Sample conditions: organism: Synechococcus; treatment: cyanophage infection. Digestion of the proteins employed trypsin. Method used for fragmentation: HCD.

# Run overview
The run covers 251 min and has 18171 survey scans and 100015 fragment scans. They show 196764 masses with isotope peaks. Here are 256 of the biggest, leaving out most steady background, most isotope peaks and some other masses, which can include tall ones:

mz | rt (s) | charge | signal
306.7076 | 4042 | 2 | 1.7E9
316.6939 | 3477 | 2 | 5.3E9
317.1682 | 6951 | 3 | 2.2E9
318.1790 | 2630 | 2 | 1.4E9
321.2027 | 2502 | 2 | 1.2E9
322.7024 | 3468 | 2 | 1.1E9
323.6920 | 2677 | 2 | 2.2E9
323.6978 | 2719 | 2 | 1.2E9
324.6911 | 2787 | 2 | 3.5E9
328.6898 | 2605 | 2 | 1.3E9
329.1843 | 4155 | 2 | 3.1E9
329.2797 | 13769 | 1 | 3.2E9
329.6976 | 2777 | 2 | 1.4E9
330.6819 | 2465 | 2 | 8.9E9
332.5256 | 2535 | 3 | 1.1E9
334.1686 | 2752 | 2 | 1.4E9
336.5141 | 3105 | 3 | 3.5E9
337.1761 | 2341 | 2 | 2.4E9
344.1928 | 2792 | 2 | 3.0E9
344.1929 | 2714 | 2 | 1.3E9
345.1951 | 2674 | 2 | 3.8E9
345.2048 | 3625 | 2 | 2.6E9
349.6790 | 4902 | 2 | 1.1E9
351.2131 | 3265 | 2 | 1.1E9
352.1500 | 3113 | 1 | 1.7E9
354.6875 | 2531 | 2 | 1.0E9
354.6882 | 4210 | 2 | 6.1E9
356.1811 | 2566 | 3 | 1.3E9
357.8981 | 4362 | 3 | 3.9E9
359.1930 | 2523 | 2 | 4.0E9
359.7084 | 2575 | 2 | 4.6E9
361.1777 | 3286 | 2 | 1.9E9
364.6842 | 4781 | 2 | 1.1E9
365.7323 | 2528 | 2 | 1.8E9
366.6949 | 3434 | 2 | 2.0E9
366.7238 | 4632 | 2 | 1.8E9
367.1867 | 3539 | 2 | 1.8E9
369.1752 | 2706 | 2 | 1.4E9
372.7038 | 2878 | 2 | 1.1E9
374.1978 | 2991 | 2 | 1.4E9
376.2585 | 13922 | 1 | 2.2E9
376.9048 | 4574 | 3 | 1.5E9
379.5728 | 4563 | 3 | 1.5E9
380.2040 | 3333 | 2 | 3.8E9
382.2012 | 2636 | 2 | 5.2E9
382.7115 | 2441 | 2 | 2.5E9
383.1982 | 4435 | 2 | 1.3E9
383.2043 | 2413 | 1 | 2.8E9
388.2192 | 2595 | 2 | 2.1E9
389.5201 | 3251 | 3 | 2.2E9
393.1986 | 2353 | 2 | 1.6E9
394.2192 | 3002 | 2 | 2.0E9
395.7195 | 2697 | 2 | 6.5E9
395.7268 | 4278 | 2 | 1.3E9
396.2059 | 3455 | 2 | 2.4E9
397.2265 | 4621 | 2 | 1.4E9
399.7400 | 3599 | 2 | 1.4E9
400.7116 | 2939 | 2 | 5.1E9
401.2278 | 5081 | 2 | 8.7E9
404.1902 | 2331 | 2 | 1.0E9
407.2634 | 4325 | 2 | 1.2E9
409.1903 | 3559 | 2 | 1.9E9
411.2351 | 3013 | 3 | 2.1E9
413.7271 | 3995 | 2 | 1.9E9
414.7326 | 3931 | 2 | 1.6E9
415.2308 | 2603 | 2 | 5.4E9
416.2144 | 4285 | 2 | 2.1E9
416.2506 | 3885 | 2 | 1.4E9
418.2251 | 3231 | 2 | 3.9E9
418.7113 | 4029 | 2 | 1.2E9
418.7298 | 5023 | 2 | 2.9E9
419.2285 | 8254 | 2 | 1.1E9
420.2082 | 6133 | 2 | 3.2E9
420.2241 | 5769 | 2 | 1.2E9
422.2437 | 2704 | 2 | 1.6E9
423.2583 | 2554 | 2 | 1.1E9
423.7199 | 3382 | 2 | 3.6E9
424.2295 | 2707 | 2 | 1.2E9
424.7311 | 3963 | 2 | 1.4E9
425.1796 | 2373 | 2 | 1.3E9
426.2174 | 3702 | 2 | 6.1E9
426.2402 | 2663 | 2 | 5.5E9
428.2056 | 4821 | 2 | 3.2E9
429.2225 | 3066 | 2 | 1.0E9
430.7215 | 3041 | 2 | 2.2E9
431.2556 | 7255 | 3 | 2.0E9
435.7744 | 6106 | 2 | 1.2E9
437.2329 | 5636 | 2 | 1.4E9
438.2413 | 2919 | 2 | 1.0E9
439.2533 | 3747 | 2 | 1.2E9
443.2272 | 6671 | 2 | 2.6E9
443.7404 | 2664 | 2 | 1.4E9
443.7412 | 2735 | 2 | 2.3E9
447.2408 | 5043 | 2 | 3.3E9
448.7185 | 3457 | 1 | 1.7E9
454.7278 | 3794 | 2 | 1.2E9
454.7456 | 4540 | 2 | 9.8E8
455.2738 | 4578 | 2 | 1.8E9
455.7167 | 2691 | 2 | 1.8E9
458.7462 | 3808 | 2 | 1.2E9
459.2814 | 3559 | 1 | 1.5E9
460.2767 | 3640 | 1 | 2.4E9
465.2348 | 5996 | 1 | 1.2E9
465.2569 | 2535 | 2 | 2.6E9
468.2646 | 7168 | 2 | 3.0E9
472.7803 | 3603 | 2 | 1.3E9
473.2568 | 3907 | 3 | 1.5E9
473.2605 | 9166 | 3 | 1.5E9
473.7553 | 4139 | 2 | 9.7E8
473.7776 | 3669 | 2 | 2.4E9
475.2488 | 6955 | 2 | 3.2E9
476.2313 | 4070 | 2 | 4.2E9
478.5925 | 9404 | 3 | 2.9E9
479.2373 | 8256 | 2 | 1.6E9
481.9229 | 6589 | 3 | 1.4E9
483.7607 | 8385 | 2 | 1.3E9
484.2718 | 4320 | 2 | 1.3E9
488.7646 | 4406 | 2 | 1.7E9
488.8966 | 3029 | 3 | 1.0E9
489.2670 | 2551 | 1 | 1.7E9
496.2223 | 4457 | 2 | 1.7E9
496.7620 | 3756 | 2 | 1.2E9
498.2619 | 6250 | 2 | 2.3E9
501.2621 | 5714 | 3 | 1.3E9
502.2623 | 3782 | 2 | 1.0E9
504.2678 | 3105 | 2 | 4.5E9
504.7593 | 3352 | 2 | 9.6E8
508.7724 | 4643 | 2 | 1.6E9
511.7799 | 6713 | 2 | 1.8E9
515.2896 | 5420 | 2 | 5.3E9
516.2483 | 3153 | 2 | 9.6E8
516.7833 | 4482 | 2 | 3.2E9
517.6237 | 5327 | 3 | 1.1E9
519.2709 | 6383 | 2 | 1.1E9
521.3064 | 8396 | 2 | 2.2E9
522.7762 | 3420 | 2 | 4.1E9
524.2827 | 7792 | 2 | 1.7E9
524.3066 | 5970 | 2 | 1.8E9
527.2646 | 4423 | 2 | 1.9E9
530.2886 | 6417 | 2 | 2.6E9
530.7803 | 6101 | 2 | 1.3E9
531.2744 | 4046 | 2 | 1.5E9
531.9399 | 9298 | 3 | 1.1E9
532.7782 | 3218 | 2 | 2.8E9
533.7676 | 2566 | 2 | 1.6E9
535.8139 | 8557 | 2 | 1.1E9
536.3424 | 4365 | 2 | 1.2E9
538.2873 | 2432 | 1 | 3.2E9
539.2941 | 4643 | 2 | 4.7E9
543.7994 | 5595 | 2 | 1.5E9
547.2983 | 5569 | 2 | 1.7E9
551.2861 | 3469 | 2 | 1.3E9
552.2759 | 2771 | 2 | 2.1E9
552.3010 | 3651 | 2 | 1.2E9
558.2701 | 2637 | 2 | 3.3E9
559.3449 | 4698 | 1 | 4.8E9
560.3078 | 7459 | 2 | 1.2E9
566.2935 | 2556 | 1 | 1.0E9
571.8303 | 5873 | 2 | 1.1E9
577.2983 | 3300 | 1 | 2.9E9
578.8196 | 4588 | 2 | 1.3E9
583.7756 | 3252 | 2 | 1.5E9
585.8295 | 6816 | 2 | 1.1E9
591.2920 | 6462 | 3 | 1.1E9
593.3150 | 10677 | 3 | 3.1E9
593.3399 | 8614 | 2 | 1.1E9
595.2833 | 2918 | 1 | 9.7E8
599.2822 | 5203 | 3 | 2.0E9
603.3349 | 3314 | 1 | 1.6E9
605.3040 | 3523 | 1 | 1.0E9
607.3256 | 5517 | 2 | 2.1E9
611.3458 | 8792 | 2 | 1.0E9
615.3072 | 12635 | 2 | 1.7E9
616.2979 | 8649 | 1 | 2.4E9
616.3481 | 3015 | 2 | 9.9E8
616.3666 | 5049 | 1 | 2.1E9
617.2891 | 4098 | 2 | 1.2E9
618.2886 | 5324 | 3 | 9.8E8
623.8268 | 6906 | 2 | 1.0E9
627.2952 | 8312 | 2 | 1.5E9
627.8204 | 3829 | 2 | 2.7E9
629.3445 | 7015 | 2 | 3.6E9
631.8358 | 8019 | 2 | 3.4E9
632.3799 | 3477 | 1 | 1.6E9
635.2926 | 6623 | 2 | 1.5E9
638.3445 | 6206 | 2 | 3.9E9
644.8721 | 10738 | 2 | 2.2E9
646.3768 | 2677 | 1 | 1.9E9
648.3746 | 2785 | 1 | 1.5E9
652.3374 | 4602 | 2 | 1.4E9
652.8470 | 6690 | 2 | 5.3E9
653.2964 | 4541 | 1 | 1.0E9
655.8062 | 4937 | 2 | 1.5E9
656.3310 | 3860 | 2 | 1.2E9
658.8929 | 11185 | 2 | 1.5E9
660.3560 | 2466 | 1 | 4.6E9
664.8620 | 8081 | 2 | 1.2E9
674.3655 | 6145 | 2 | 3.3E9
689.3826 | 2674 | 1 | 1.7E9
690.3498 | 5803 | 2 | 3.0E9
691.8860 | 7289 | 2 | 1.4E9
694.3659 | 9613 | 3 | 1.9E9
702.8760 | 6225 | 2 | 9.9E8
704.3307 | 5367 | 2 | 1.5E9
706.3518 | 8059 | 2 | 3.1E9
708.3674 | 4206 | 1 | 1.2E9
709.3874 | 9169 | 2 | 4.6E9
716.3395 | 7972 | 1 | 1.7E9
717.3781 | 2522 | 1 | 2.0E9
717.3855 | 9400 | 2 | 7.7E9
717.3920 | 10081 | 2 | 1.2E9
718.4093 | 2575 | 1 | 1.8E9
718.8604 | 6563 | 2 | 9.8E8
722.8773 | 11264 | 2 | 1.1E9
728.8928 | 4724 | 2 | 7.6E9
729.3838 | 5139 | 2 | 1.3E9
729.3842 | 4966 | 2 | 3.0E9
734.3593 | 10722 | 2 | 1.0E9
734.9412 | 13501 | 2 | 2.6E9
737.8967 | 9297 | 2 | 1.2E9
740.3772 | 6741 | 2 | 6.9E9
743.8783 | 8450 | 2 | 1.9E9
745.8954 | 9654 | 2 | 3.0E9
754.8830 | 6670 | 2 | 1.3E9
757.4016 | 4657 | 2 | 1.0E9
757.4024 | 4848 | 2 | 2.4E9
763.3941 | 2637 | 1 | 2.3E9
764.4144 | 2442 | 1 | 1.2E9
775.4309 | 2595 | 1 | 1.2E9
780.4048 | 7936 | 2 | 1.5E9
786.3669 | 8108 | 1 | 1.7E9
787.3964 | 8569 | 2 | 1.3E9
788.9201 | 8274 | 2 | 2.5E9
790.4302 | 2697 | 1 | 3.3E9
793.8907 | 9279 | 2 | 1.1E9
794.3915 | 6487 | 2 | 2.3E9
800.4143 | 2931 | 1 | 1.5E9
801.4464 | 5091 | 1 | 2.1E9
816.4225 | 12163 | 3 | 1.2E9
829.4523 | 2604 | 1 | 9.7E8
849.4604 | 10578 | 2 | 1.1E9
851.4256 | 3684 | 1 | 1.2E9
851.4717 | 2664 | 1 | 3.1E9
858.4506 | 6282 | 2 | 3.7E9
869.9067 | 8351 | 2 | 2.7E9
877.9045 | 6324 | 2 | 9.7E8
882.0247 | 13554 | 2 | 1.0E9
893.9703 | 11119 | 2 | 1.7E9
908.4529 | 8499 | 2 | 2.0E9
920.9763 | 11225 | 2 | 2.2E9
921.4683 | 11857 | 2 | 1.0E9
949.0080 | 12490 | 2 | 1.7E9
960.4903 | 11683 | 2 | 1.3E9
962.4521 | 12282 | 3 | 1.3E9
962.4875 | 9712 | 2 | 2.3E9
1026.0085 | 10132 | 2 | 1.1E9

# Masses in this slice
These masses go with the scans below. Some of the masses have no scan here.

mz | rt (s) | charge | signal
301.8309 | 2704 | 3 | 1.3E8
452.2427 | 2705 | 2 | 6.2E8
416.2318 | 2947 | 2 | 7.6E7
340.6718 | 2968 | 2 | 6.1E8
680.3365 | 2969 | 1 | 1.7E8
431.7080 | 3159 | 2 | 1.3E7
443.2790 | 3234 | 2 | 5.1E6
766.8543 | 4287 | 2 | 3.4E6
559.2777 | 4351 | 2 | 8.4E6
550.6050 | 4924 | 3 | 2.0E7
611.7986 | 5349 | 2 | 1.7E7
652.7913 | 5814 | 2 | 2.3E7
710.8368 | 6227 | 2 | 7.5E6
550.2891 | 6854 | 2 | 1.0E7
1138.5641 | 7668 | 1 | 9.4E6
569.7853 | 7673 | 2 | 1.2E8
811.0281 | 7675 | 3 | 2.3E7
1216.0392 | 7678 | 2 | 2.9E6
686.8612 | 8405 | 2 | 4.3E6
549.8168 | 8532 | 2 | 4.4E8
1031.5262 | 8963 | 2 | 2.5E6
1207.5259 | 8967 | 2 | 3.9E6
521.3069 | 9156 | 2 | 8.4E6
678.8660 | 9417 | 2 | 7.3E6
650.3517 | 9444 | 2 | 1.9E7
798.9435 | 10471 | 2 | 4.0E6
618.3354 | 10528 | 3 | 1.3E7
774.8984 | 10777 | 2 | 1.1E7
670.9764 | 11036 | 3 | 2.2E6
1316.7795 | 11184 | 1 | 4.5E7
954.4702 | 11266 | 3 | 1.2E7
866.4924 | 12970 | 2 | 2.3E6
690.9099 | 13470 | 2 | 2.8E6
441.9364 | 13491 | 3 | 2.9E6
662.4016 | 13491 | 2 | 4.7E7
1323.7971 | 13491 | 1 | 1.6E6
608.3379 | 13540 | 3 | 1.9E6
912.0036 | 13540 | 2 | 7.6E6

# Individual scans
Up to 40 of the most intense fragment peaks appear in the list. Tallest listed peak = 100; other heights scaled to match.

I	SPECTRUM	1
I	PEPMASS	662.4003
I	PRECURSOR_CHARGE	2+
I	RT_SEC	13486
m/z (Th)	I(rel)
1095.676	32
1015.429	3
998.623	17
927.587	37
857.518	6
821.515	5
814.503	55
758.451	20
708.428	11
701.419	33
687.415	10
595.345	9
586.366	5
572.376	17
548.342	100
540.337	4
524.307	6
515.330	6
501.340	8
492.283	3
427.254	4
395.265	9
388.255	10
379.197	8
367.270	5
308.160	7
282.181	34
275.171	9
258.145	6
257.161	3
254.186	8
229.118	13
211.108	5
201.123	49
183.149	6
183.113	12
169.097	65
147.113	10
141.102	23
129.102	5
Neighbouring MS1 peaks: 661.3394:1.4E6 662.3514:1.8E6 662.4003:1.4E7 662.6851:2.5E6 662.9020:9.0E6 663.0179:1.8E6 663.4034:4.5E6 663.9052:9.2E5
Sequences that fit:
  EVPAILEALLQK, probability 99%
Fragment ions: 129.102 y1-H2O; 141.102 int. PA-CO; 147.113 y1; 169.097 int. PA; 201.123 a2; 211.108 b2-H2O; 229.118 b2; 257.161 y2-H2O; 258.145 y2-NH3; 275.171 y2; 282.181 int. PAI; 308.160 b3-H2O; 379.197 b4-H2O; 388.255 y3; 395.265 int. PAIL; 427.254 int. AILE; 492.283 b5-H2O; 501.340 y4; 524.307 int. PAILE; 548.342 y10²⁺; 572.376 y5; 595.345 int. PAILEA; 701.419 y6; 814.503 y7; 927.587 y8; 998.623 y9; 1095.676 y10

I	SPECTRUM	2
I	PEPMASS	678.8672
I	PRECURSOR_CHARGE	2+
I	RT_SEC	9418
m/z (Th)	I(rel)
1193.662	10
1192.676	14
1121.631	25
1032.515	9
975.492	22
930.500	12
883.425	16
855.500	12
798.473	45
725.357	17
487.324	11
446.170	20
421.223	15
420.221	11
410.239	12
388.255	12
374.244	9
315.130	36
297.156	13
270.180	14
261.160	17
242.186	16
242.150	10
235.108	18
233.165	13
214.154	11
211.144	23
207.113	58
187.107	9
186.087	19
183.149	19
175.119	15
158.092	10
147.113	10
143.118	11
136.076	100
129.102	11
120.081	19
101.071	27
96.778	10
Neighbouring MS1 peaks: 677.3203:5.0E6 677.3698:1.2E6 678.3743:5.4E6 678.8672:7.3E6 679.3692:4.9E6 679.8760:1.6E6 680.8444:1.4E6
Sequences that fit:
  [Carbamidomethyl]-AGEMLPQALLEK, probability 40%
Fragment ions: 101.071 a1; 129.102 y1-H2O; 147.113 y1; 158.092 a2; 186.087 b2; 297.156 int. PQA; 315.130 b3; 410.239 int. LPQA; 446.170 b4; 798.473 y7

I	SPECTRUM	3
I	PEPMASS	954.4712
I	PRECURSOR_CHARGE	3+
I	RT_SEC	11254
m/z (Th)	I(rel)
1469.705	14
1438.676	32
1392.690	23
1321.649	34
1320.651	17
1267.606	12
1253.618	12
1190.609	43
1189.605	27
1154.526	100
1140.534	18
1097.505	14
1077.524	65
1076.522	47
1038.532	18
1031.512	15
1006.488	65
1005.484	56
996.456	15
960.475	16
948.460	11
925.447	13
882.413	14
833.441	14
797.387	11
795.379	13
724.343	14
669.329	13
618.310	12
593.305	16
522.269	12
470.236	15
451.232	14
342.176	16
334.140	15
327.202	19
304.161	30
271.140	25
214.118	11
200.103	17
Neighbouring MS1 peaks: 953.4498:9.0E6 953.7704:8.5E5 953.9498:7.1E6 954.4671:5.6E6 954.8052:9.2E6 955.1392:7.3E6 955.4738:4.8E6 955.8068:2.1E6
Sequences that fit:
  AQAAQAQQQLQSAVGNIGTNSAMAAFER, probability 99%
Fragment ions: 200.103 b2; 271.140 b3; 304.161 y2; 342.176 b4; 451.232 y3; 470.236 b5; 522.269 y4; 593.305 y5; 669.329 b7; 724.343 y6; 795.379 y7; 797.387 b8; 882.413 y8; 925.447 b9; 948.460 precursor-H2O³⁺; 960.475 y19-NH3²⁺; 996.456 y9; 1038.532 b10; 1097.505 y10; 1154.526 y11; 1253.618 b12; 1267.606 y12; 1438.676 y14
Likely co-fragmented peptide: YSTYAMLAGDTSILDER [z=2] - 833.441 y7; 1005.484 y9; 1076.522 y10; 1189.605 y11; 1320.651 y12

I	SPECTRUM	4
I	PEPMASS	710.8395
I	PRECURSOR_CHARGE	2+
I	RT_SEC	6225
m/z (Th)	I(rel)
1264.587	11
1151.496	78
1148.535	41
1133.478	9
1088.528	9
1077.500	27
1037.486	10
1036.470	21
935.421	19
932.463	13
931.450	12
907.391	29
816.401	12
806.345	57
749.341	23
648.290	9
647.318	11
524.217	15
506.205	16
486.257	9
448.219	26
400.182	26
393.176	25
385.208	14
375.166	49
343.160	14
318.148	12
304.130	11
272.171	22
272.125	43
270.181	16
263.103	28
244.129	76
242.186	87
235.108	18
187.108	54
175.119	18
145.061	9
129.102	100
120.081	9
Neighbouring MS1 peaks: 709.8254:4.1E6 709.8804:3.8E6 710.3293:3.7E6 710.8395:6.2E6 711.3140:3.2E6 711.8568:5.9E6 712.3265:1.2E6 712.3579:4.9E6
Sequences that fit:
  [Carbamidomethyl]-VIDTWTETNER, probability 70%
Fragment ions: 129.102 a1; 175.119 y1; 242.186 a2; 270.181 b2; 385.208 b3; 486.257 b4; 648.290 y5; 749.341 y6; 935.421 y7; 1036.470 y8; 1133.478 y9-H2O; 1151.496 y9; 1264.587 y10

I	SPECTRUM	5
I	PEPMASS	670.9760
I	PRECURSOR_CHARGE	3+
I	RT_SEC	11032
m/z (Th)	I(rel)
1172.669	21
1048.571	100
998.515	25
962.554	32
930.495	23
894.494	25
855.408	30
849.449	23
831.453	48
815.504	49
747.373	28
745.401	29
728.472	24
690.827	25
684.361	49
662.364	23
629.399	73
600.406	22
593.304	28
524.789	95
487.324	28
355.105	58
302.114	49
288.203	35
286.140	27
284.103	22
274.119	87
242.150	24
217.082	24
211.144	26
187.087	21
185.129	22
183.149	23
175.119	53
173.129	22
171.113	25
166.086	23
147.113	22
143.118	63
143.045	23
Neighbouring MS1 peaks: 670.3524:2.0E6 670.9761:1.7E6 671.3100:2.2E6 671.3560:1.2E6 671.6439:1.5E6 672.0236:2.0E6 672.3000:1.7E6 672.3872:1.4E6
Sequences that fit:
  DWSELGC[Carbamidomethyl]DPGPISWVHR, probability 90%
Fragment ions: 175.119 y1; 274.119 a2; 284.103 b2-H2O; 302.114 b2; 524.789 y9²⁺; 684.361 y5; 690.827 y12²⁺; 747.373 y13²⁺; 855.408 y15²⁺; 894.494 y7; 1048.571 y9

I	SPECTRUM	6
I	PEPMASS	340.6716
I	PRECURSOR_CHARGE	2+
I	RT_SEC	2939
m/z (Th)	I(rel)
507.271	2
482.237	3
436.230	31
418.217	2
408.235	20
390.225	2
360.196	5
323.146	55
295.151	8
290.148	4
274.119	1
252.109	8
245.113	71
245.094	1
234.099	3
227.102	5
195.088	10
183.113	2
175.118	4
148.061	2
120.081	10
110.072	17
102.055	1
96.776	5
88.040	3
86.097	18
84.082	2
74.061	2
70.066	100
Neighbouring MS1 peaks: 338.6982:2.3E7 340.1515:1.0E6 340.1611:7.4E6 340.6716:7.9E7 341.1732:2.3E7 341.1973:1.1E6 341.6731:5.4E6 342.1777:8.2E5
Sequences that fit:
  HGGAIPE, probability 98%
Fragment ions: 70.066 imm P; 86.097 imm L/I; 102.055 imm E; 110.072 imm H; 148.061 y1; 195.088 b2; 227.102 y2-H2O; 234.099 b3-H2O; 245.113 y2; 252.109 b3; 295.151 a4; 323.146 b4; 408.235 a5; 418.217 b5-H2O; 436.230 b5

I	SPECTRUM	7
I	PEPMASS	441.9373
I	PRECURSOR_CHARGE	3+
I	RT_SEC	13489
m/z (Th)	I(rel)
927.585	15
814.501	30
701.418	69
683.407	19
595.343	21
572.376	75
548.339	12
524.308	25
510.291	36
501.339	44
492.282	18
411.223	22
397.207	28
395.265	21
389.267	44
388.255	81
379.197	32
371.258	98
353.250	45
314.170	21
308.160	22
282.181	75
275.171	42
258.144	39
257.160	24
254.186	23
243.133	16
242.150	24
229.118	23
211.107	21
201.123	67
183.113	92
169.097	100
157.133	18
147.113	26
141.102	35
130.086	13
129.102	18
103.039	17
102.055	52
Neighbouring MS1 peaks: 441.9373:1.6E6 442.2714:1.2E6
Same neutral mass as scan 1, in a different charge state and at about the same time. The peaks in common include that scan's y2, y3, y4, y5, y6, y7, y8 and y10²⁺.
Sequences that fit:
  EVPAILEALLQK, probability 90%
Fragment ions: 102.055 a1; 129.102 y1-H2O; 130.086 y1-NH3; 141.102 int. PA-CO; 147.113 y1; 169.097 int. PA; 201.123 a2; 211.107 b2-H2O; 229.118 b2; 242.150 int. LQ; 243.133 int. LE; 257.160 y2-H2O; 258.144 y2-NH3; 275.171 y2; 282.181 int. PAI; 308.160 b3-H2O; 314.170 int. LEA; 379.197 b4-H2O; 388.255 y3; 395.265 int. PAIL; 397.207 b4; 492.282 b5-H2O; 501.339 y4; 510.291 b5; 524.308 int. PAILE; 548.339 y10²⁺; 572.376 y5; 595.343 int. PAILEA; 683.407 y6-H2O; 701.418 y6; 814.501 y7; 927.585 y8

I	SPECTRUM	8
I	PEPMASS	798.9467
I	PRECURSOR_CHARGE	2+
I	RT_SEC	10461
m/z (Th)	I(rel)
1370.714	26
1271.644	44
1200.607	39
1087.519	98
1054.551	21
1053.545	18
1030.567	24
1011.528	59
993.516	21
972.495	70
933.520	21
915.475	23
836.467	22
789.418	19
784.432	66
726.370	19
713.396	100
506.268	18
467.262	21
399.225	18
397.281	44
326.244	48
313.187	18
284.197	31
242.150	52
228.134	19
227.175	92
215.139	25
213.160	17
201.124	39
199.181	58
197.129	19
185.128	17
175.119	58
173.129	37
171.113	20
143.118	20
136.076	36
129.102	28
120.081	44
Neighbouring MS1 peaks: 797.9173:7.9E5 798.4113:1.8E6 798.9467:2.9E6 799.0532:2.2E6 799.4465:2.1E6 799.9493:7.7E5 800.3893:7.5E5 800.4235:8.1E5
Sequences that fit:
  IIVALDGMAPEQALR, probability 99%
Fragment ions: 143.118 int. VA-CO; 171.113 int. VA; 175.119 y1; 185.128 int. AL; 199.181 a2; 213.160 int. IV; 227.175 b2; 284.197 int. IVA; 313.187 int. QAL; 326.244 b3; 397.281 b4; 399.225 int. VALD; 713.396 y6; 784.432 y7; 915.475 y8; 972.495 y9; 1087.519 y10; 1200.607 y11; 1271.644 y12; 1370.714 y13

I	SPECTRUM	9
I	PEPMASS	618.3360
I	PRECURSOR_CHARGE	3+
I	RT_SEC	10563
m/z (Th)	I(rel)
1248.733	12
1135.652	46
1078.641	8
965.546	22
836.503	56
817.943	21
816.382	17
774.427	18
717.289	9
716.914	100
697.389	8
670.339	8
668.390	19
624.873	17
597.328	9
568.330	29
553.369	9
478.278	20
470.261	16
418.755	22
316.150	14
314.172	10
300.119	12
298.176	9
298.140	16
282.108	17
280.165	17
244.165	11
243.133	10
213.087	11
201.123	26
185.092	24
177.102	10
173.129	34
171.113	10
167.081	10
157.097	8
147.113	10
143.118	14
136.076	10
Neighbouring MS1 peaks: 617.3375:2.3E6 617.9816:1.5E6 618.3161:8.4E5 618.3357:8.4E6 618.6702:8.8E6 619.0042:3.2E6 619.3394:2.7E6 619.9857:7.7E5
Sequences that fit:
  LEAIPSLTVINATEEPR, probability 90%
Fragment ions: 243.133 b2; 314.172 b3; 316.150 y5²⁺; 816.382 y7

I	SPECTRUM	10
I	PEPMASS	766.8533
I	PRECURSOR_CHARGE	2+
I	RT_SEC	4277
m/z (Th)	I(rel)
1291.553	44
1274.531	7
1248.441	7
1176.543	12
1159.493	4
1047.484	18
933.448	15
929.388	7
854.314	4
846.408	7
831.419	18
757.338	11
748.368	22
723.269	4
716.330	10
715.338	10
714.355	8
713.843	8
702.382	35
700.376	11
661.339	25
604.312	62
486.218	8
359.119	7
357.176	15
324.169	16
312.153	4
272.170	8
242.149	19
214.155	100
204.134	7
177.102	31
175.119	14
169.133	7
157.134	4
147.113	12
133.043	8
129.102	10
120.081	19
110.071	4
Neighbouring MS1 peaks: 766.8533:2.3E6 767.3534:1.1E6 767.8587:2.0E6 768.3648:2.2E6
Sequences that fit:
  [Carbamidomethyl]-ALDENSNQPSC[Carbamidomethyl]LK, probability 55%
Fragment ions: 129.102 y1-H2O; 133.043 imm C(cam); 147.113 y1; 214.155 a2; 242.149 b2; 357.176 b3; 359.119 int. DEN; 486.218 b4; 604.312 y5; 714.355 y6-H2O; 715.338 y6-NH3; 846.408 y7; 929.388 b8; 933.448 y8; 1047.484 y9; 1159.493 y10-NH3; 1274.531 y11-NH3; 1291.553 y11

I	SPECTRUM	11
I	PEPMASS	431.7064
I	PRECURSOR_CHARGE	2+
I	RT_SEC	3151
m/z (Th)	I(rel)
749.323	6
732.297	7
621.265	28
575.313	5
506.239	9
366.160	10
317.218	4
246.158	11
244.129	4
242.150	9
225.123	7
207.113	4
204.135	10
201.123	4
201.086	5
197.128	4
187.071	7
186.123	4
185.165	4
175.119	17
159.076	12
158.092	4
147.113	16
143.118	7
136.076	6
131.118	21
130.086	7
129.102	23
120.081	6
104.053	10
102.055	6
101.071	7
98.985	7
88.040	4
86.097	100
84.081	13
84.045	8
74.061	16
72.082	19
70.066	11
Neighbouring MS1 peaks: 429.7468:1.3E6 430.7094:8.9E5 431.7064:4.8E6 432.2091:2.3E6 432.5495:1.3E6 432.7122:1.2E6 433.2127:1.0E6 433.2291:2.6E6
Sequences that fit:
  LQDMEAR, probability 99%
Fragment ions: 84.045 imm E-H2O; 86.097 imm L/I; 88.040 imm D; 101.071 imm Q; 102.055 imm E; 104.053 imm M; 158.092 y1-NH3; 175.119 y1; 201.086 int. EA; 225.123 b2-NH3; 242.150 b2; 246.158 y2; 366.160 y6-H2O²⁺; 506.239 y4; 621.265 y5; 732.297 y6-NH3; 749.323 y6

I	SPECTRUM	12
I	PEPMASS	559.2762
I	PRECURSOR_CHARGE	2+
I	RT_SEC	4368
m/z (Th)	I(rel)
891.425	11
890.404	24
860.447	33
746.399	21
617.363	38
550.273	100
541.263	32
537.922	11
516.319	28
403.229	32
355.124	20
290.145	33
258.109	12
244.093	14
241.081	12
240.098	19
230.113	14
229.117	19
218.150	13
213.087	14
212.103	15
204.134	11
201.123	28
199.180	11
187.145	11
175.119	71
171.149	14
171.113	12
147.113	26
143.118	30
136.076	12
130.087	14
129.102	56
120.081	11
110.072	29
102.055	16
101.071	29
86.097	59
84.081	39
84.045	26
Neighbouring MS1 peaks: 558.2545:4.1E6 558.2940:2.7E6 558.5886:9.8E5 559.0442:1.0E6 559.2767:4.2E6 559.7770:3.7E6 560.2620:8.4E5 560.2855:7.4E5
Sequences that fit:
  QENETLIDR, probability 99%
Fragment ions: 84.045 imm E-H2O; 86.097 imm L/I; 101.071 a1; 102.055 imm E; 175.119 y1; 201.123 int. ID-CO; 229.117 int. ID; 230.113 a2; 240.098 b2-H2O; 241.081 b2-NH3; 244.093 int. EN; 258.109 b2; 290.145 y2; 355.124 b3-NH3; 403.229 y3; 516.319 y4; 550.273 precursor-H2O²⁺; 617.363 y5; 746.399 y6; 860.447 y7

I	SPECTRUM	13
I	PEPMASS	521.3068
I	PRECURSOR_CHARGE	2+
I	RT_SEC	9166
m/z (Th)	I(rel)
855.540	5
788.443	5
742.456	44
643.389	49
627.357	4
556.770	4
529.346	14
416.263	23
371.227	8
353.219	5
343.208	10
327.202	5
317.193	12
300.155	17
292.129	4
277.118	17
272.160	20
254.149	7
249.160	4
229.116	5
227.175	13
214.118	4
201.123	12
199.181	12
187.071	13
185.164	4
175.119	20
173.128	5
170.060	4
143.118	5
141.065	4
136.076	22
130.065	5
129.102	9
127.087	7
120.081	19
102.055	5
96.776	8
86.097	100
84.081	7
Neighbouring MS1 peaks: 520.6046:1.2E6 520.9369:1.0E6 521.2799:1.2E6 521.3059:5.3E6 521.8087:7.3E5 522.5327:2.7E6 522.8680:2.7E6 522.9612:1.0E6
Sequences that fit:
  ADLVNLVAAR, probability 99%
Fragment ions: 86.097 imm L/I; 175.119 y1; 187.071 b2; 201.123 int. DL-CO; 214.118 int. VN; 229.116 int. DL; 272.160 a3; 300.155 b3; 317.193 y3; 327.202 int. LVN; 416.263 y4; 529.346 y5; 643.389 y6; 742.456 y7; 855.540 y8

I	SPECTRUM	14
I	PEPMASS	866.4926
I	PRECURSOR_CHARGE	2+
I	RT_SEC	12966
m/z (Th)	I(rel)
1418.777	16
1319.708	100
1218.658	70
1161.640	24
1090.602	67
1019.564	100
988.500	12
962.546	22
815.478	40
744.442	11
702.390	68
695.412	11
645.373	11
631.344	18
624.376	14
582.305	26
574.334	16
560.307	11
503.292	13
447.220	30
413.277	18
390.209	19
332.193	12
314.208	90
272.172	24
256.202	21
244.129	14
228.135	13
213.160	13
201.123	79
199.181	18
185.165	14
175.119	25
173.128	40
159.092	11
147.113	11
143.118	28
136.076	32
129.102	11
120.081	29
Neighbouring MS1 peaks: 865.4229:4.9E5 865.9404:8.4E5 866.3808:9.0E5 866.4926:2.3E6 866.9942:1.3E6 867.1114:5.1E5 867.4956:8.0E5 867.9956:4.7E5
Sequences that fit:
  TVLVTGAAGFIGAALSQR, probability 99%
Fragment ions: 120.081 imm F; 173.128 a2; 175.119 y1; 185.165 int. VL-CO; 201.123 b2; 213.160 int. VL; 314.208 b3; 390.209 y3; 413.277 b4; 503.292 y4; 574.334 y5; 624.376 b7-H2O; 645.373 y6; 695.412 b8-H2O; 702.390 y7; 815.478 y8; 962.546 y9; 1019.564 y10; 1090.602 y11; 1161.640 y12; 1218.658 y13; 1319.708 y14; 1418.777 y15

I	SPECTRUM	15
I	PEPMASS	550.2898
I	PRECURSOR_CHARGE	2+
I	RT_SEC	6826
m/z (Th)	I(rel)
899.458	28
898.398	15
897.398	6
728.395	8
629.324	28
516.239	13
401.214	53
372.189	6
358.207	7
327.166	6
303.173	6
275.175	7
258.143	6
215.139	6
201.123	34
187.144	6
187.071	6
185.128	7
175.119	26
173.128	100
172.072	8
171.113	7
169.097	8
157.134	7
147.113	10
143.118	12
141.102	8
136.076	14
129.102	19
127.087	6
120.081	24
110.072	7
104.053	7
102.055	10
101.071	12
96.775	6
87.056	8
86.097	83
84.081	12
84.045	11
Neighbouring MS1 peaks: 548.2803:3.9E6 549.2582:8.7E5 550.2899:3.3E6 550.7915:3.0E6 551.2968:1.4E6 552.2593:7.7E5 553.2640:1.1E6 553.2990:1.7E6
Sequences that fit:
  SLGNVLDPER, probability 99%
Fragment ions: 84.045 imm E-H2O; 86.097 imm L/I; 87.056 imm N; 102.055 imm E; 143.118 int. LG-CO; 171.113 int. LG; 172.072 int. GN; 173.128 a2; 175.119 y1; 201.123 b2; 258.143 b3; 372.189 b4; 401.214 y3; 516.239 y4; 629.324 y5; 728.395 y6; 899.458 y8

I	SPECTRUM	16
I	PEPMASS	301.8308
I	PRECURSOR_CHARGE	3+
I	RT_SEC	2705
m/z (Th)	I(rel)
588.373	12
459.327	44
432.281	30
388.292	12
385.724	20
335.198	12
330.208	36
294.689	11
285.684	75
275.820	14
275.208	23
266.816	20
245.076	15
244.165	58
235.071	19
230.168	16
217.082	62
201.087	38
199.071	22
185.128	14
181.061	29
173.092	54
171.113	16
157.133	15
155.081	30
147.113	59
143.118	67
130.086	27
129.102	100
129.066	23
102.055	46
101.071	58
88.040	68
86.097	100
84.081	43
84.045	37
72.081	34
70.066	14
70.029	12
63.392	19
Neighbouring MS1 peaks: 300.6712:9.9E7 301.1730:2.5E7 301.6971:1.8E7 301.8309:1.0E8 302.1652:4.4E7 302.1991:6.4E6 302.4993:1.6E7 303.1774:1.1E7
Sequences that fit:
  DEAEALKK, probability 99%
Fragment ions: 84.045 imm E-H2O; 84.081 imm K-NH3; 86.097 imm L/I; 88.040 a1; 102.055 imm E; 129.102 y1-H2O; 130.086 y1-NH3; 147.113 y1; 157.133 int. AL-CO; 173.092 int. EA-CO; 185.128 int. AL; 201.087 int. EA; 217.082 a2; 230.168 y4²⁺; 245.076 b2; 275.208 y2; 285.684 y5-H2O²⁺; 294.689 y5²⁺; 330.208 y6²⁺; 385.724 y7-H2O²⁺; 388.292 y3; 459.327 y4; 588.373 y5

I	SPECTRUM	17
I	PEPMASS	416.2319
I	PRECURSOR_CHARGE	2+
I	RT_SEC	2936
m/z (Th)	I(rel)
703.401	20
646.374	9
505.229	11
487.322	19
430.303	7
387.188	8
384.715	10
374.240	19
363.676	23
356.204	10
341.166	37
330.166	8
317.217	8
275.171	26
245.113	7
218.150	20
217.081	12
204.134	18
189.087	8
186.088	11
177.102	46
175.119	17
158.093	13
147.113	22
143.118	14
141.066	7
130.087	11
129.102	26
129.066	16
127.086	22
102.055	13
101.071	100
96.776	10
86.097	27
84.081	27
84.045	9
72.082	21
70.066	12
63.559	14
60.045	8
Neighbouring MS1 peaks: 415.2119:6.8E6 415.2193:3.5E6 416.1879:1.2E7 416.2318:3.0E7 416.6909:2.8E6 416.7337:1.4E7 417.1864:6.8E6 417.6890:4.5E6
Sequences that fit:
  [Carbamidomethyl]-AGSELVAK, probability 80%
Fragment ions: 60.045 imm S; 72.082 imm V; 84.045 imm E-H2O; 84.081 imm K-NH3; 86.097 imm L/I; 101.071 a1; 102.055 imm E; 129.066 b1; 129.102 y1-H2O; 130.087 y1-NH3; 147.113 y1; 158.093 a2; 186.088 b2; 218.150 y2; 317.217 y3; 330.166 int. SEL; 387.188 int. GSEL; 430.303 y4; 646.374 y6; 703.401 y7

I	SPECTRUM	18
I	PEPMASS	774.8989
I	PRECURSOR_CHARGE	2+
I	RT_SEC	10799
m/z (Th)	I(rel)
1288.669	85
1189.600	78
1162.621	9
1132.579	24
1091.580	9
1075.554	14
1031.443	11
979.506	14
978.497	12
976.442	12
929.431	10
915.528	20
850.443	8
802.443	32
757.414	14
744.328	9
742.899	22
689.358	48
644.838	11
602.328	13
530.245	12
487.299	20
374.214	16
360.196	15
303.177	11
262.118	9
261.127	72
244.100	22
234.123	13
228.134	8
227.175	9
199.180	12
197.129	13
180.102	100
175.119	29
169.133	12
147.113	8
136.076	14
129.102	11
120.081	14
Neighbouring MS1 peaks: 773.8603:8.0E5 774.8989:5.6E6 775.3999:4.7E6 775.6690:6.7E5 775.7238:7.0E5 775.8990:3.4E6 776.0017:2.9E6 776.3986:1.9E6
Sequences that fit:
  LM[Oxidation]VGGC[Carbamidomethyl]LLSDLAQR, probability 99%
Fragment ions: 175.119 y1; 197.129 b2-CH4SO; 199.180 int. LL-CO; 227.175 int. LL; 261.127 b2; 303.177 y2; 360.196 b3; 374.214 y3; 487.299 y4; 602.328 y5; 644.838 y12²⁺; 689.358 y6; 742.899 precursor-CH4SO²⁺; 802.443 y7; 915.528 y8; 1075.554 y9; 1132.579 y10; 1189.600 y11; 1288.669 y12

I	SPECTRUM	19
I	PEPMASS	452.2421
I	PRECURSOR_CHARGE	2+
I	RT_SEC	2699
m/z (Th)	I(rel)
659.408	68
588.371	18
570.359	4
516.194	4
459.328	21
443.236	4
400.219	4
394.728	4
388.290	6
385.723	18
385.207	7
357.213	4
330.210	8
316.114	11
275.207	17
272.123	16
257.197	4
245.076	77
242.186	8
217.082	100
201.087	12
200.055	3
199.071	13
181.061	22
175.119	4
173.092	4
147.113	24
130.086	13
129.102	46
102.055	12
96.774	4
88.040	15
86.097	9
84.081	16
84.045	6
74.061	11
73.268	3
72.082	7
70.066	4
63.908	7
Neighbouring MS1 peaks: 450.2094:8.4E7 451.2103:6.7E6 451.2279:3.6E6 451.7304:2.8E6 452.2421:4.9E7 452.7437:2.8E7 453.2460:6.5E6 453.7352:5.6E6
The same neutral mass as scan 16, at another charge and at about the same time. Recurring here: that scan's b2, y1, y2, y3, y4, y5 and y6²⁺.
Sequences that fit:
  DEAEALKK, probability 99%
Fragment ions: 84.045 imm E-H2O; 84.081 imm K-NH3; 86.097 imm L/I; 88.040 a1; 102.055 imm E; 129.102 y1-H2O; 130.086 y1-NH3; 147.113 y1; 173.092 int. EA-CO; 201.087 int. EA; 217.082 a2; 242.186 int. LK; 245.076 b2; 257.197 y2-H2O; 272.123 int. AEA; 275.207 y2; 316.114 b3; 330.210 y6²⁺; 385.207 int. AEAL; 385.723 y7-H2O²⁺; 388.290 y3; 394.728 y7²⁺; 443.236 precursor-H2O²⁺; 459.328 y4; 516.194 b5; 570.359 y5-H2O; 588.371 y5; 659.408 y6

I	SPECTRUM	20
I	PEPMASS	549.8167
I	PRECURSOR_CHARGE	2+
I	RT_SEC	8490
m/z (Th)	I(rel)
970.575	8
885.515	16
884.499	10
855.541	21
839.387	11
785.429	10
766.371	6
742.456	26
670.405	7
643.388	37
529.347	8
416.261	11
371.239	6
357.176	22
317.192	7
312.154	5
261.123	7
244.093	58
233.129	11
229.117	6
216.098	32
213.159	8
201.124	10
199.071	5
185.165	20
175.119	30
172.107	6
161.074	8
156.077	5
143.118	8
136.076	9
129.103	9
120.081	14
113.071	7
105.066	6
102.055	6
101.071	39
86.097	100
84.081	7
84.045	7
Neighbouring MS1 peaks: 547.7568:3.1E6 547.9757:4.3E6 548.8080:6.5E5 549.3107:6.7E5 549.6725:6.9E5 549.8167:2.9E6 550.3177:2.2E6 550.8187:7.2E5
Relative to scan 13, the neutral mass is about 57.02 Da heavier. Recurring here: that scan's y1, y3, y4, y5, y6, y7 and y8. Shifted by that mass: scan 13's b2 to 244.093, b3 to 357.176.
Sequences that fit:
  [Carbamidomethyl]-ADLVNLVAAR, probability 80%
Fragment ions: 86.097 imm L/I; 101.071 a1; 175.119 y1; 185.165 int. LV-CO; 201.124 int. DL-CO; 213.159 int. LV; 216.098 a2; 229.117 int. DL; 244.093 b2; 317.192 y3; 357.176 b3; 416.261 y4; 529.347 y5; 643.388 y6; 742.456 y7; 855.541 y8; 970.575 y9

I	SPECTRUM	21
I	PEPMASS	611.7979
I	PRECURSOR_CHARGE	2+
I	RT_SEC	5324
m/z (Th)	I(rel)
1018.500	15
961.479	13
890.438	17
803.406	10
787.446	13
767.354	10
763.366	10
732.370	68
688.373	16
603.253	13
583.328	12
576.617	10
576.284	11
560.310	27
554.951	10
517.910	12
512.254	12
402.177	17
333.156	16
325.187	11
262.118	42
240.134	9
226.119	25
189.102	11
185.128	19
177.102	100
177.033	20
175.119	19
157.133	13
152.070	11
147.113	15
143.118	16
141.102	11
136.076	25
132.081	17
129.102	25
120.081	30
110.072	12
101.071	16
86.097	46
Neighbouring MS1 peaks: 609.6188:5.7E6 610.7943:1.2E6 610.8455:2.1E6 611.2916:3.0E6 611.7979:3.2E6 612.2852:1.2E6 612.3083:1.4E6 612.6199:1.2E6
Sequences that fit:
  [Carbamidomethyl]-FGASAPGGTC[Carbamidomethyl]LK, probability 85%
Fragment ions: 86.097 imm L/I; 120.081 imm F; 129.102 y1-H2O; 147.113 y1; 177.102 a1; 226.119 int. APG; 262.118 b2; 333.156 b3; 402.177 b4-H2O; 732.370 y7; 803.406 y8; 890.438 y9; 961.479 y10; 1018.500 y11

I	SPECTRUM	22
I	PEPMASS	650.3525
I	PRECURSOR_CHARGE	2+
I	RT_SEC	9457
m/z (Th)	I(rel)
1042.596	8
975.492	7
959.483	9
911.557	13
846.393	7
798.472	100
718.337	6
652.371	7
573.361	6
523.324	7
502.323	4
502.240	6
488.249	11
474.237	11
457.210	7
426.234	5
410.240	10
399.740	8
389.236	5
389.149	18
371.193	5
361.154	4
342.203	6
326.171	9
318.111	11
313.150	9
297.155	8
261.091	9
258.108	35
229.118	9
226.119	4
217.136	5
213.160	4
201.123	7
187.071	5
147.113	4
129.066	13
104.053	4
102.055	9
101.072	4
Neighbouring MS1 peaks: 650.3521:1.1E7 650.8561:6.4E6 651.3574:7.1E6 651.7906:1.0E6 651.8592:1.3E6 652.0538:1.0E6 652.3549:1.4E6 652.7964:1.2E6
Sequences that fit:
  AGEMLPQALLEK, probability 99%
Fragment ions: 101.072 a2; 102.055 imm E; 104.053 imm M; 129.066 b2; 147.113 y1; 187.071 int. GE; 226.119 int. PQ; 258.108 b3; 261.091 int. EM; 297.155 int. PQA; 318.111 int. GEM; 361.154 a4; 389.149 b4; 389.236 y3; 399.740 y7²⁺; 410.240 int. LPQA; 502.323 y4; 523.324 int. PQALL; 573.361 y5; 652.371 int. PQALLE; 798.472 y7; 911.557 y8; 1042.596 y9

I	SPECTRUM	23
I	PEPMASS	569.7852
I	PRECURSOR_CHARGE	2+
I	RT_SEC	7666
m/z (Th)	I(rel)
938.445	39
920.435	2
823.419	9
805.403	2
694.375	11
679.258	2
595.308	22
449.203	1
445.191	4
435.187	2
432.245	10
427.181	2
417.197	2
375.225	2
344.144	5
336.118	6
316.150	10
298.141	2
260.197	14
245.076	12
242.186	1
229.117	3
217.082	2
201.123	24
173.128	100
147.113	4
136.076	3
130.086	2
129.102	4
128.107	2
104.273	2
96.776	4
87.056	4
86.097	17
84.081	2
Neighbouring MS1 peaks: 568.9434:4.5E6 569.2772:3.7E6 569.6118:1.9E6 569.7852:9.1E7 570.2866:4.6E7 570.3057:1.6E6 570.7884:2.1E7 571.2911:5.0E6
Sequences that fit:
  SLDEVYGDLK, probability 99%
Fragment ions: 84.081 imm K-NH3; 86.097 imm L/I; 129.102 y1-H2O; 130.086 y1-NH3; 136.076 imm Y; 147.113 y1; 173.128 a2; 201.123 b2; 217.082 int. DE-CO; 229.117 int. LD; 242.186 y2-H2O; 245.076 int. DE; 260.197 y2; 298.141 b3-H2O; 316.150 b3; 336.118 int. YGD; 344.144 int. DEV; 375.225 y3; 417.197 a4; 427.181 b4-H2O; 432.245 y4; 435.187 int. VYGD; 445.191 b4; 449.203 int. EVYG; 595.308 y5; 694.375 y6; 805.403 y7-H2O; 823.419 y7; 920.435 y8-H2O; 938.445 y8

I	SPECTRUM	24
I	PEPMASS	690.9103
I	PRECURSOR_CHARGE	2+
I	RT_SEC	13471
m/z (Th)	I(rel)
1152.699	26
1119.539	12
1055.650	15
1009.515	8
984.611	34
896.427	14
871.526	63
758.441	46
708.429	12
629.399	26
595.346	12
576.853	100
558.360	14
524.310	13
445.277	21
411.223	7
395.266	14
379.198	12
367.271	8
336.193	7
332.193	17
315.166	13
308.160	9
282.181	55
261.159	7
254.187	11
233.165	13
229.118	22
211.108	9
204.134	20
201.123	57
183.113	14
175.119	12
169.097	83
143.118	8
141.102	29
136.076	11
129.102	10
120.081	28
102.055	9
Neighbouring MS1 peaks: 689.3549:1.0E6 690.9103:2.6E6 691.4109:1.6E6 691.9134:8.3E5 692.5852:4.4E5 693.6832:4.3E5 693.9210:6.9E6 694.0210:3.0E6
Sequences that fit: none found

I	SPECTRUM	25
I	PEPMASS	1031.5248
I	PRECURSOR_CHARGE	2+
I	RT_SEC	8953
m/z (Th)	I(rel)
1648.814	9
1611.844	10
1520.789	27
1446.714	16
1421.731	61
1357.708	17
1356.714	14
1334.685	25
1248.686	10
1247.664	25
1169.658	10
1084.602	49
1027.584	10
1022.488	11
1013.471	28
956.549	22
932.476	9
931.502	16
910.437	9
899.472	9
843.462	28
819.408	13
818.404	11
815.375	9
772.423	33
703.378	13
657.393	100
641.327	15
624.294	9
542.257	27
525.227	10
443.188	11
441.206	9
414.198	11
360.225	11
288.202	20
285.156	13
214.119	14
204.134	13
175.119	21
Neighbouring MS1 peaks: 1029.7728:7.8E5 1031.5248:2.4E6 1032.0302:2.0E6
Sequences that fit:
  VNAEQVSSYGALADPSLK[Formyl]GK, probability 90%
Fragment ions: 204.134 y2; 214.119 b2; 285.156 b3; 360.225 y3; 414.198 b4; 443.188 int. NAEQ; 525.227 b5-NH3; 542.257 b5; 624.294 b6-NH3; 641.327 b6; 657.393 y6; 772.423 y7; 843.462 y8; 956.549 y9; 1027.584 y10; 1084.602 y11; 1247.664 y12; 1334.685 y13; 1421.731 y14; 1520.789 y15

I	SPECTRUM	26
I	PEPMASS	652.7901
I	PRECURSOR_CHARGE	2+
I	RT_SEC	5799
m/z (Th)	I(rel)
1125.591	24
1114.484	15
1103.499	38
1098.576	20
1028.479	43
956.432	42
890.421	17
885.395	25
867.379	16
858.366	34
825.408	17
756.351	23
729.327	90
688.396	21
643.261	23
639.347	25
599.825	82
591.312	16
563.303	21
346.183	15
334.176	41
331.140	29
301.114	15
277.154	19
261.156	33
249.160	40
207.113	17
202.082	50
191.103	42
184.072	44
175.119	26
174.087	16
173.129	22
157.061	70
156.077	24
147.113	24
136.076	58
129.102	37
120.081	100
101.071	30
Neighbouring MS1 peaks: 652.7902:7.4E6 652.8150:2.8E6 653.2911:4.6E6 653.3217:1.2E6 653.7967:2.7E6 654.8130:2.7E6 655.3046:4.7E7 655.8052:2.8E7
Sequences that fit:
  [Carbamidomethyl]-GSFAELHEGETA, probability 70%
Fragment ions: 120.081 imm F; 174.087 a2; 184.072 b2-H2O; 191.103 y2; 202.082 b2; 331.140 b3-H2O; 756.351 y7; 867.379 y8-H2O; 885.395 y8; 956.432 y9; 1103.499 y10; 1114.484 b10

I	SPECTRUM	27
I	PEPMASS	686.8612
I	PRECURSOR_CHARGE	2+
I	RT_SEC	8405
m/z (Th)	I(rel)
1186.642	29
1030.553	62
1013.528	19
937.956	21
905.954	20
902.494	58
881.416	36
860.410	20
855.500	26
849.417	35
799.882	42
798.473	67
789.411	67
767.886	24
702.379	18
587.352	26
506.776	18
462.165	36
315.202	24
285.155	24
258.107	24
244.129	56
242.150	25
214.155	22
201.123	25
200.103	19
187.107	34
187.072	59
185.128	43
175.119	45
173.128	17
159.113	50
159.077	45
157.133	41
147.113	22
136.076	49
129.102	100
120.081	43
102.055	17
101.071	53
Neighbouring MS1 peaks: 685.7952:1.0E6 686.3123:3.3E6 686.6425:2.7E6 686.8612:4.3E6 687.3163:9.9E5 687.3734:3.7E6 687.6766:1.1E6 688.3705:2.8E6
Sequences that fit:
  [Carbamidomethyl]-AGEM[Oxidation]LPQALLEK, probability 25%
  AGE[Carbamidomethyl]M[Oxidation]LPQALLEK, probability 10%
The fragments leave the site open.
Fragment ions, taking the likeliest candidate: 101.071 a1; 102.055 imm E; 129.102 y1-H2O; 147.113 y1; 462.165 b4; 798.473 y7

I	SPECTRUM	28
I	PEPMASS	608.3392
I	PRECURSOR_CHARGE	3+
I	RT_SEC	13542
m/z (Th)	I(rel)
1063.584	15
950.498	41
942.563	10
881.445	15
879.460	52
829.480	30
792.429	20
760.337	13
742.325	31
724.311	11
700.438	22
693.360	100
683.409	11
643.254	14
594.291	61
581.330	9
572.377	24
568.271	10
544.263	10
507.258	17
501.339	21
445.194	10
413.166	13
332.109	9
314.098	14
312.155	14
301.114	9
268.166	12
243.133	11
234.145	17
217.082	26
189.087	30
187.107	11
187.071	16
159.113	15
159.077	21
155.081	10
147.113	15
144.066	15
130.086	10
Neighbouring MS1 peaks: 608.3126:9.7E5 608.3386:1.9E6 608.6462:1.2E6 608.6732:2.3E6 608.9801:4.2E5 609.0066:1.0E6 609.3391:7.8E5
Sequences that fit:
  DANPGIIEALEQAGALLK, probability 90%
Fragment ions: 130.086 y1-NH3; 147.113 y1; 159.077 a2; 187.071 b2; 268.166 int. PGI; 301.114 b3; 501.339 y5; 568.271 b6; 572.377 y6; 581.330 int. PGIIEA; 683.409 y7-NH3; 700.438 y7; 829.480 y8; 881.445 b9; 942.563 y9

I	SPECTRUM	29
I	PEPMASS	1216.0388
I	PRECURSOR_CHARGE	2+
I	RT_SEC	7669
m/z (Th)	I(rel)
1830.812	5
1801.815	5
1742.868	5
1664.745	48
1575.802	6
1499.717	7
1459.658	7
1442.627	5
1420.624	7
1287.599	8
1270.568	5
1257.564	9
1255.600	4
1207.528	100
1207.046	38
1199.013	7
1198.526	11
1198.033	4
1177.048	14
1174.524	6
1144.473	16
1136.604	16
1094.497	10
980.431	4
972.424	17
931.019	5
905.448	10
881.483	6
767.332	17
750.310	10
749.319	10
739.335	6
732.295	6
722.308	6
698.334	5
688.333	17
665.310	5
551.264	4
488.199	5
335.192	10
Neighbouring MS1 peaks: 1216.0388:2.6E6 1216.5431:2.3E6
Sequences that fit:
  QDEVASHPFYIGDSGYNTDSTK, probability 99%
Fragment ions: 335.192 y3; 551.264 y5; 665.310 y6; 739.335 a7; 749.319 b7-H2O; 750.310 b7-NH3; 767.332 b7; 972.424 y9; 980.431 y18²⁺; 1094.497 y20²⁺; 1144.473 y11; 1174.524 b10; 1207.046 precursor-H2O²⁺; 1207.528 precursor-NH3²⁺; 1257.564 y12; 1270.568 b11-NH3; 1287.599 b11; 1420.624 y13; 1442.627 b13-NH3; 1459.658 b13; 1664.745 y15; 1801.815 y16

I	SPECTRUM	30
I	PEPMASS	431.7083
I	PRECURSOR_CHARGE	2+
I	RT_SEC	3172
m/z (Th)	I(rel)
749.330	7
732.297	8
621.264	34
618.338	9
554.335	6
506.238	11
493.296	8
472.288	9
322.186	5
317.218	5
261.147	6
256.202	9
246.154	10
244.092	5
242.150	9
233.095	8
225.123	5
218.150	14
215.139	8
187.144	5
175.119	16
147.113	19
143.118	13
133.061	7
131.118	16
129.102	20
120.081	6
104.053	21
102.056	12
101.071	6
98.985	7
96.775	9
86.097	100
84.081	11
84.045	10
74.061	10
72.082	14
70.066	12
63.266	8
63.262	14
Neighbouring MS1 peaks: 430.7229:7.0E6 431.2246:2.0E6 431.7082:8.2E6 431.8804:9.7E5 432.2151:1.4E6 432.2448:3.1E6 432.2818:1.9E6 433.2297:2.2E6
Same precursor as scan 11 and at about the same time. Shared peaks include scan 11's b2, y1, y2, y4, y5 and y6.
Sequences that fit:
  LQDMEAR, probability 98%
Fragment ions: 84.045 imm E-H2O; 86.097 imm L/I; 101.071 imm Q; 102.056 imm E; 104.053 imm M; 175.119 y1; 225.123 b2-NH3; 242.150 b2; 244.092 int. QD; 246.154 y2; 506.238 y4; 621.264 y5; 732.297 y6-NH3; 749.330 y6

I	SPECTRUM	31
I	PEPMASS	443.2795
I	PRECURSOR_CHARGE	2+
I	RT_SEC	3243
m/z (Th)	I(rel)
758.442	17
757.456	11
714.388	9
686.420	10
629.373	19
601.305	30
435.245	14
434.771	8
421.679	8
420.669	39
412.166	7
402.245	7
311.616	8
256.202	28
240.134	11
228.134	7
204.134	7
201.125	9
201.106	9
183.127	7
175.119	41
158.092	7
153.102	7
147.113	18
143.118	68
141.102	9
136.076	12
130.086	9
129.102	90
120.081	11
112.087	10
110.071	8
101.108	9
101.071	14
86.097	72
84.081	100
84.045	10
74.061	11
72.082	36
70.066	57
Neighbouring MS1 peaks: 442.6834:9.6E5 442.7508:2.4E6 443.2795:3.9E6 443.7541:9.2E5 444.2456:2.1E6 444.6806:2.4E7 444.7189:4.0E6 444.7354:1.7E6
Sequences that fit:
  KAVEVLAR, probability 90%
Fragment ions: 72.082 imm V; 84.045 imm E-H2O; 84.081 imm K-NH3; 86.097 imm L/I; 101.108 a1; 112.087 imm R-NH3; 158.092 y1-NH3; 175.119 y1; 434.771 precursor-NH3²⁺; 686.420 y6; 757.456 y7

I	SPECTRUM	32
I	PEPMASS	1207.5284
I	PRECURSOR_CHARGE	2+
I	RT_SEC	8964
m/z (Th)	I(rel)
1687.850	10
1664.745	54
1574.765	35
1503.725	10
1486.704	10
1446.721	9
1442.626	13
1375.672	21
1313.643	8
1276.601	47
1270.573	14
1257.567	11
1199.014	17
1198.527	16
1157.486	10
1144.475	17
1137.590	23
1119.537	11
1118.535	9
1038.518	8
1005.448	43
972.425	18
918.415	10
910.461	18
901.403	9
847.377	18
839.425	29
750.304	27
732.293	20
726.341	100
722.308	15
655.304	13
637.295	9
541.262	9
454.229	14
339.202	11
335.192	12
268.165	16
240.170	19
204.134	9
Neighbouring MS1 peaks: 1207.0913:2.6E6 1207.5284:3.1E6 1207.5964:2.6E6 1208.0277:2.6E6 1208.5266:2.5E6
Compared with scan 29, the neutral mass is about 17.02 Da lighter. Recurring here: scan 29's y3, y9, y11, y12 and y15. Moved by the same mass: scan 29's b7 to 750.304, b10 to 1157.486, b11 to 1270.573, b13 to 1442.626.
Sequences that fit:
  [Gln->pyro-Glu]-QDEVASHPFYIGDSGYNTDSTK, probability 90%
Fragment ions: 335.192 y3; 722.308 a7; 732.293 b7-H2O; 750.304 b7; 901.403 y16²⁺; 972.425 y9; 1144.475 y11; 1157.486 b10; 1198.527 precursor-H2O²⁺; 1199.014 precursor-NH3²⁺; 1257.567 y12; 1270.573 b11; 1442.626 b13; 1664.745 y15

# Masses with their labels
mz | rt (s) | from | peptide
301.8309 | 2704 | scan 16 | DEAEALKK
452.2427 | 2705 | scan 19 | DEAEALKK
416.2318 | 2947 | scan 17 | [Carbamidomethyl]-AGSELVAK (uncertain)
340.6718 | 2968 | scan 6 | HGGAIPE
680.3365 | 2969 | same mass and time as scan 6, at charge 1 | HGGAIPE
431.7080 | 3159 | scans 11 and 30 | LQDMEAR
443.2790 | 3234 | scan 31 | KAVEVLAR
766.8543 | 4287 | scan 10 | [Carbamidomethyl]-ALDENSNQPSC[Carbamidomethyl]LK (uncertain)
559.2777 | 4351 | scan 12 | QENETLIDR
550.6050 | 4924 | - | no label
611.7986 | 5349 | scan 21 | [Carbamidomethyl]-FGASAPGGTC[Carbamidomethyl]LK
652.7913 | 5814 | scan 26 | [Carbamidomethyl]-GSFAELHEGETA (uncertain)
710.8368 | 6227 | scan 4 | [Carbamidomethyl]-VIDTWTETNER (uncertain)
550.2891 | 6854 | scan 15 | SLGNVLDPER
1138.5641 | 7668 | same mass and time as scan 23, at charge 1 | SLDEVYGDLK
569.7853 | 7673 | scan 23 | SLDEVYGDLK
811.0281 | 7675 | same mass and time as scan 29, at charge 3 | QDEVASHPFYIGDSGYNTDSTK
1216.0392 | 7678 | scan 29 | QDEVASHPFYIGDSGYNTDSTK
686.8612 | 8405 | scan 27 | [Carbamidomethyl]-AGEM[Oxidation]LPQALLEK (only a guess)
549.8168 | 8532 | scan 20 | [Carbamidomethyl]-ADLVNLVAAR (uncertain)
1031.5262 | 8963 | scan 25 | VNAEQVSSYGALADPSLK[Formyl]GK
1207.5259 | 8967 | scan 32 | [Gln->pyro-Glu]-QDEVASHPFYIGDSGYNTDSTK
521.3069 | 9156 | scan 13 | ADLVNLVAAR
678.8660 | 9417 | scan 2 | [Carbamidomethyl]-AGEMLPQALLEK (only a guess)
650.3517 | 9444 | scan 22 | AGEMLPQALLEK
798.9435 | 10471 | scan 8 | IIVALDGMAPEQALR
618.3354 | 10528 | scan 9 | LEAIPSLTVINATEEPR
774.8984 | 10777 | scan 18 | LM[Oxidation]VGGC[Carbamidomethyl]LLSDLAQR
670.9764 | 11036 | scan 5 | DWSELGC[Carbamidomethyl]DPGPISWVHR
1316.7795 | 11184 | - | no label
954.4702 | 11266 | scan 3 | AQAAQAQQQLQSAVGNIGTNSAMAAFER
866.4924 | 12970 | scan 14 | TVLVTGAAGFIGAALSQR
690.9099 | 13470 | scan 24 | no label
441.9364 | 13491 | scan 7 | EVPAILEALLQK
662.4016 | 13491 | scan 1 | EVPAILEALLQK
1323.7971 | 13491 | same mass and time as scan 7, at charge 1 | EVPAILEALLQK
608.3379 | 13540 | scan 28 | DANPGIIEALEQAGALLK
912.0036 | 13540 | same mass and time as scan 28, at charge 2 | DANPGIIEALEQAGALLK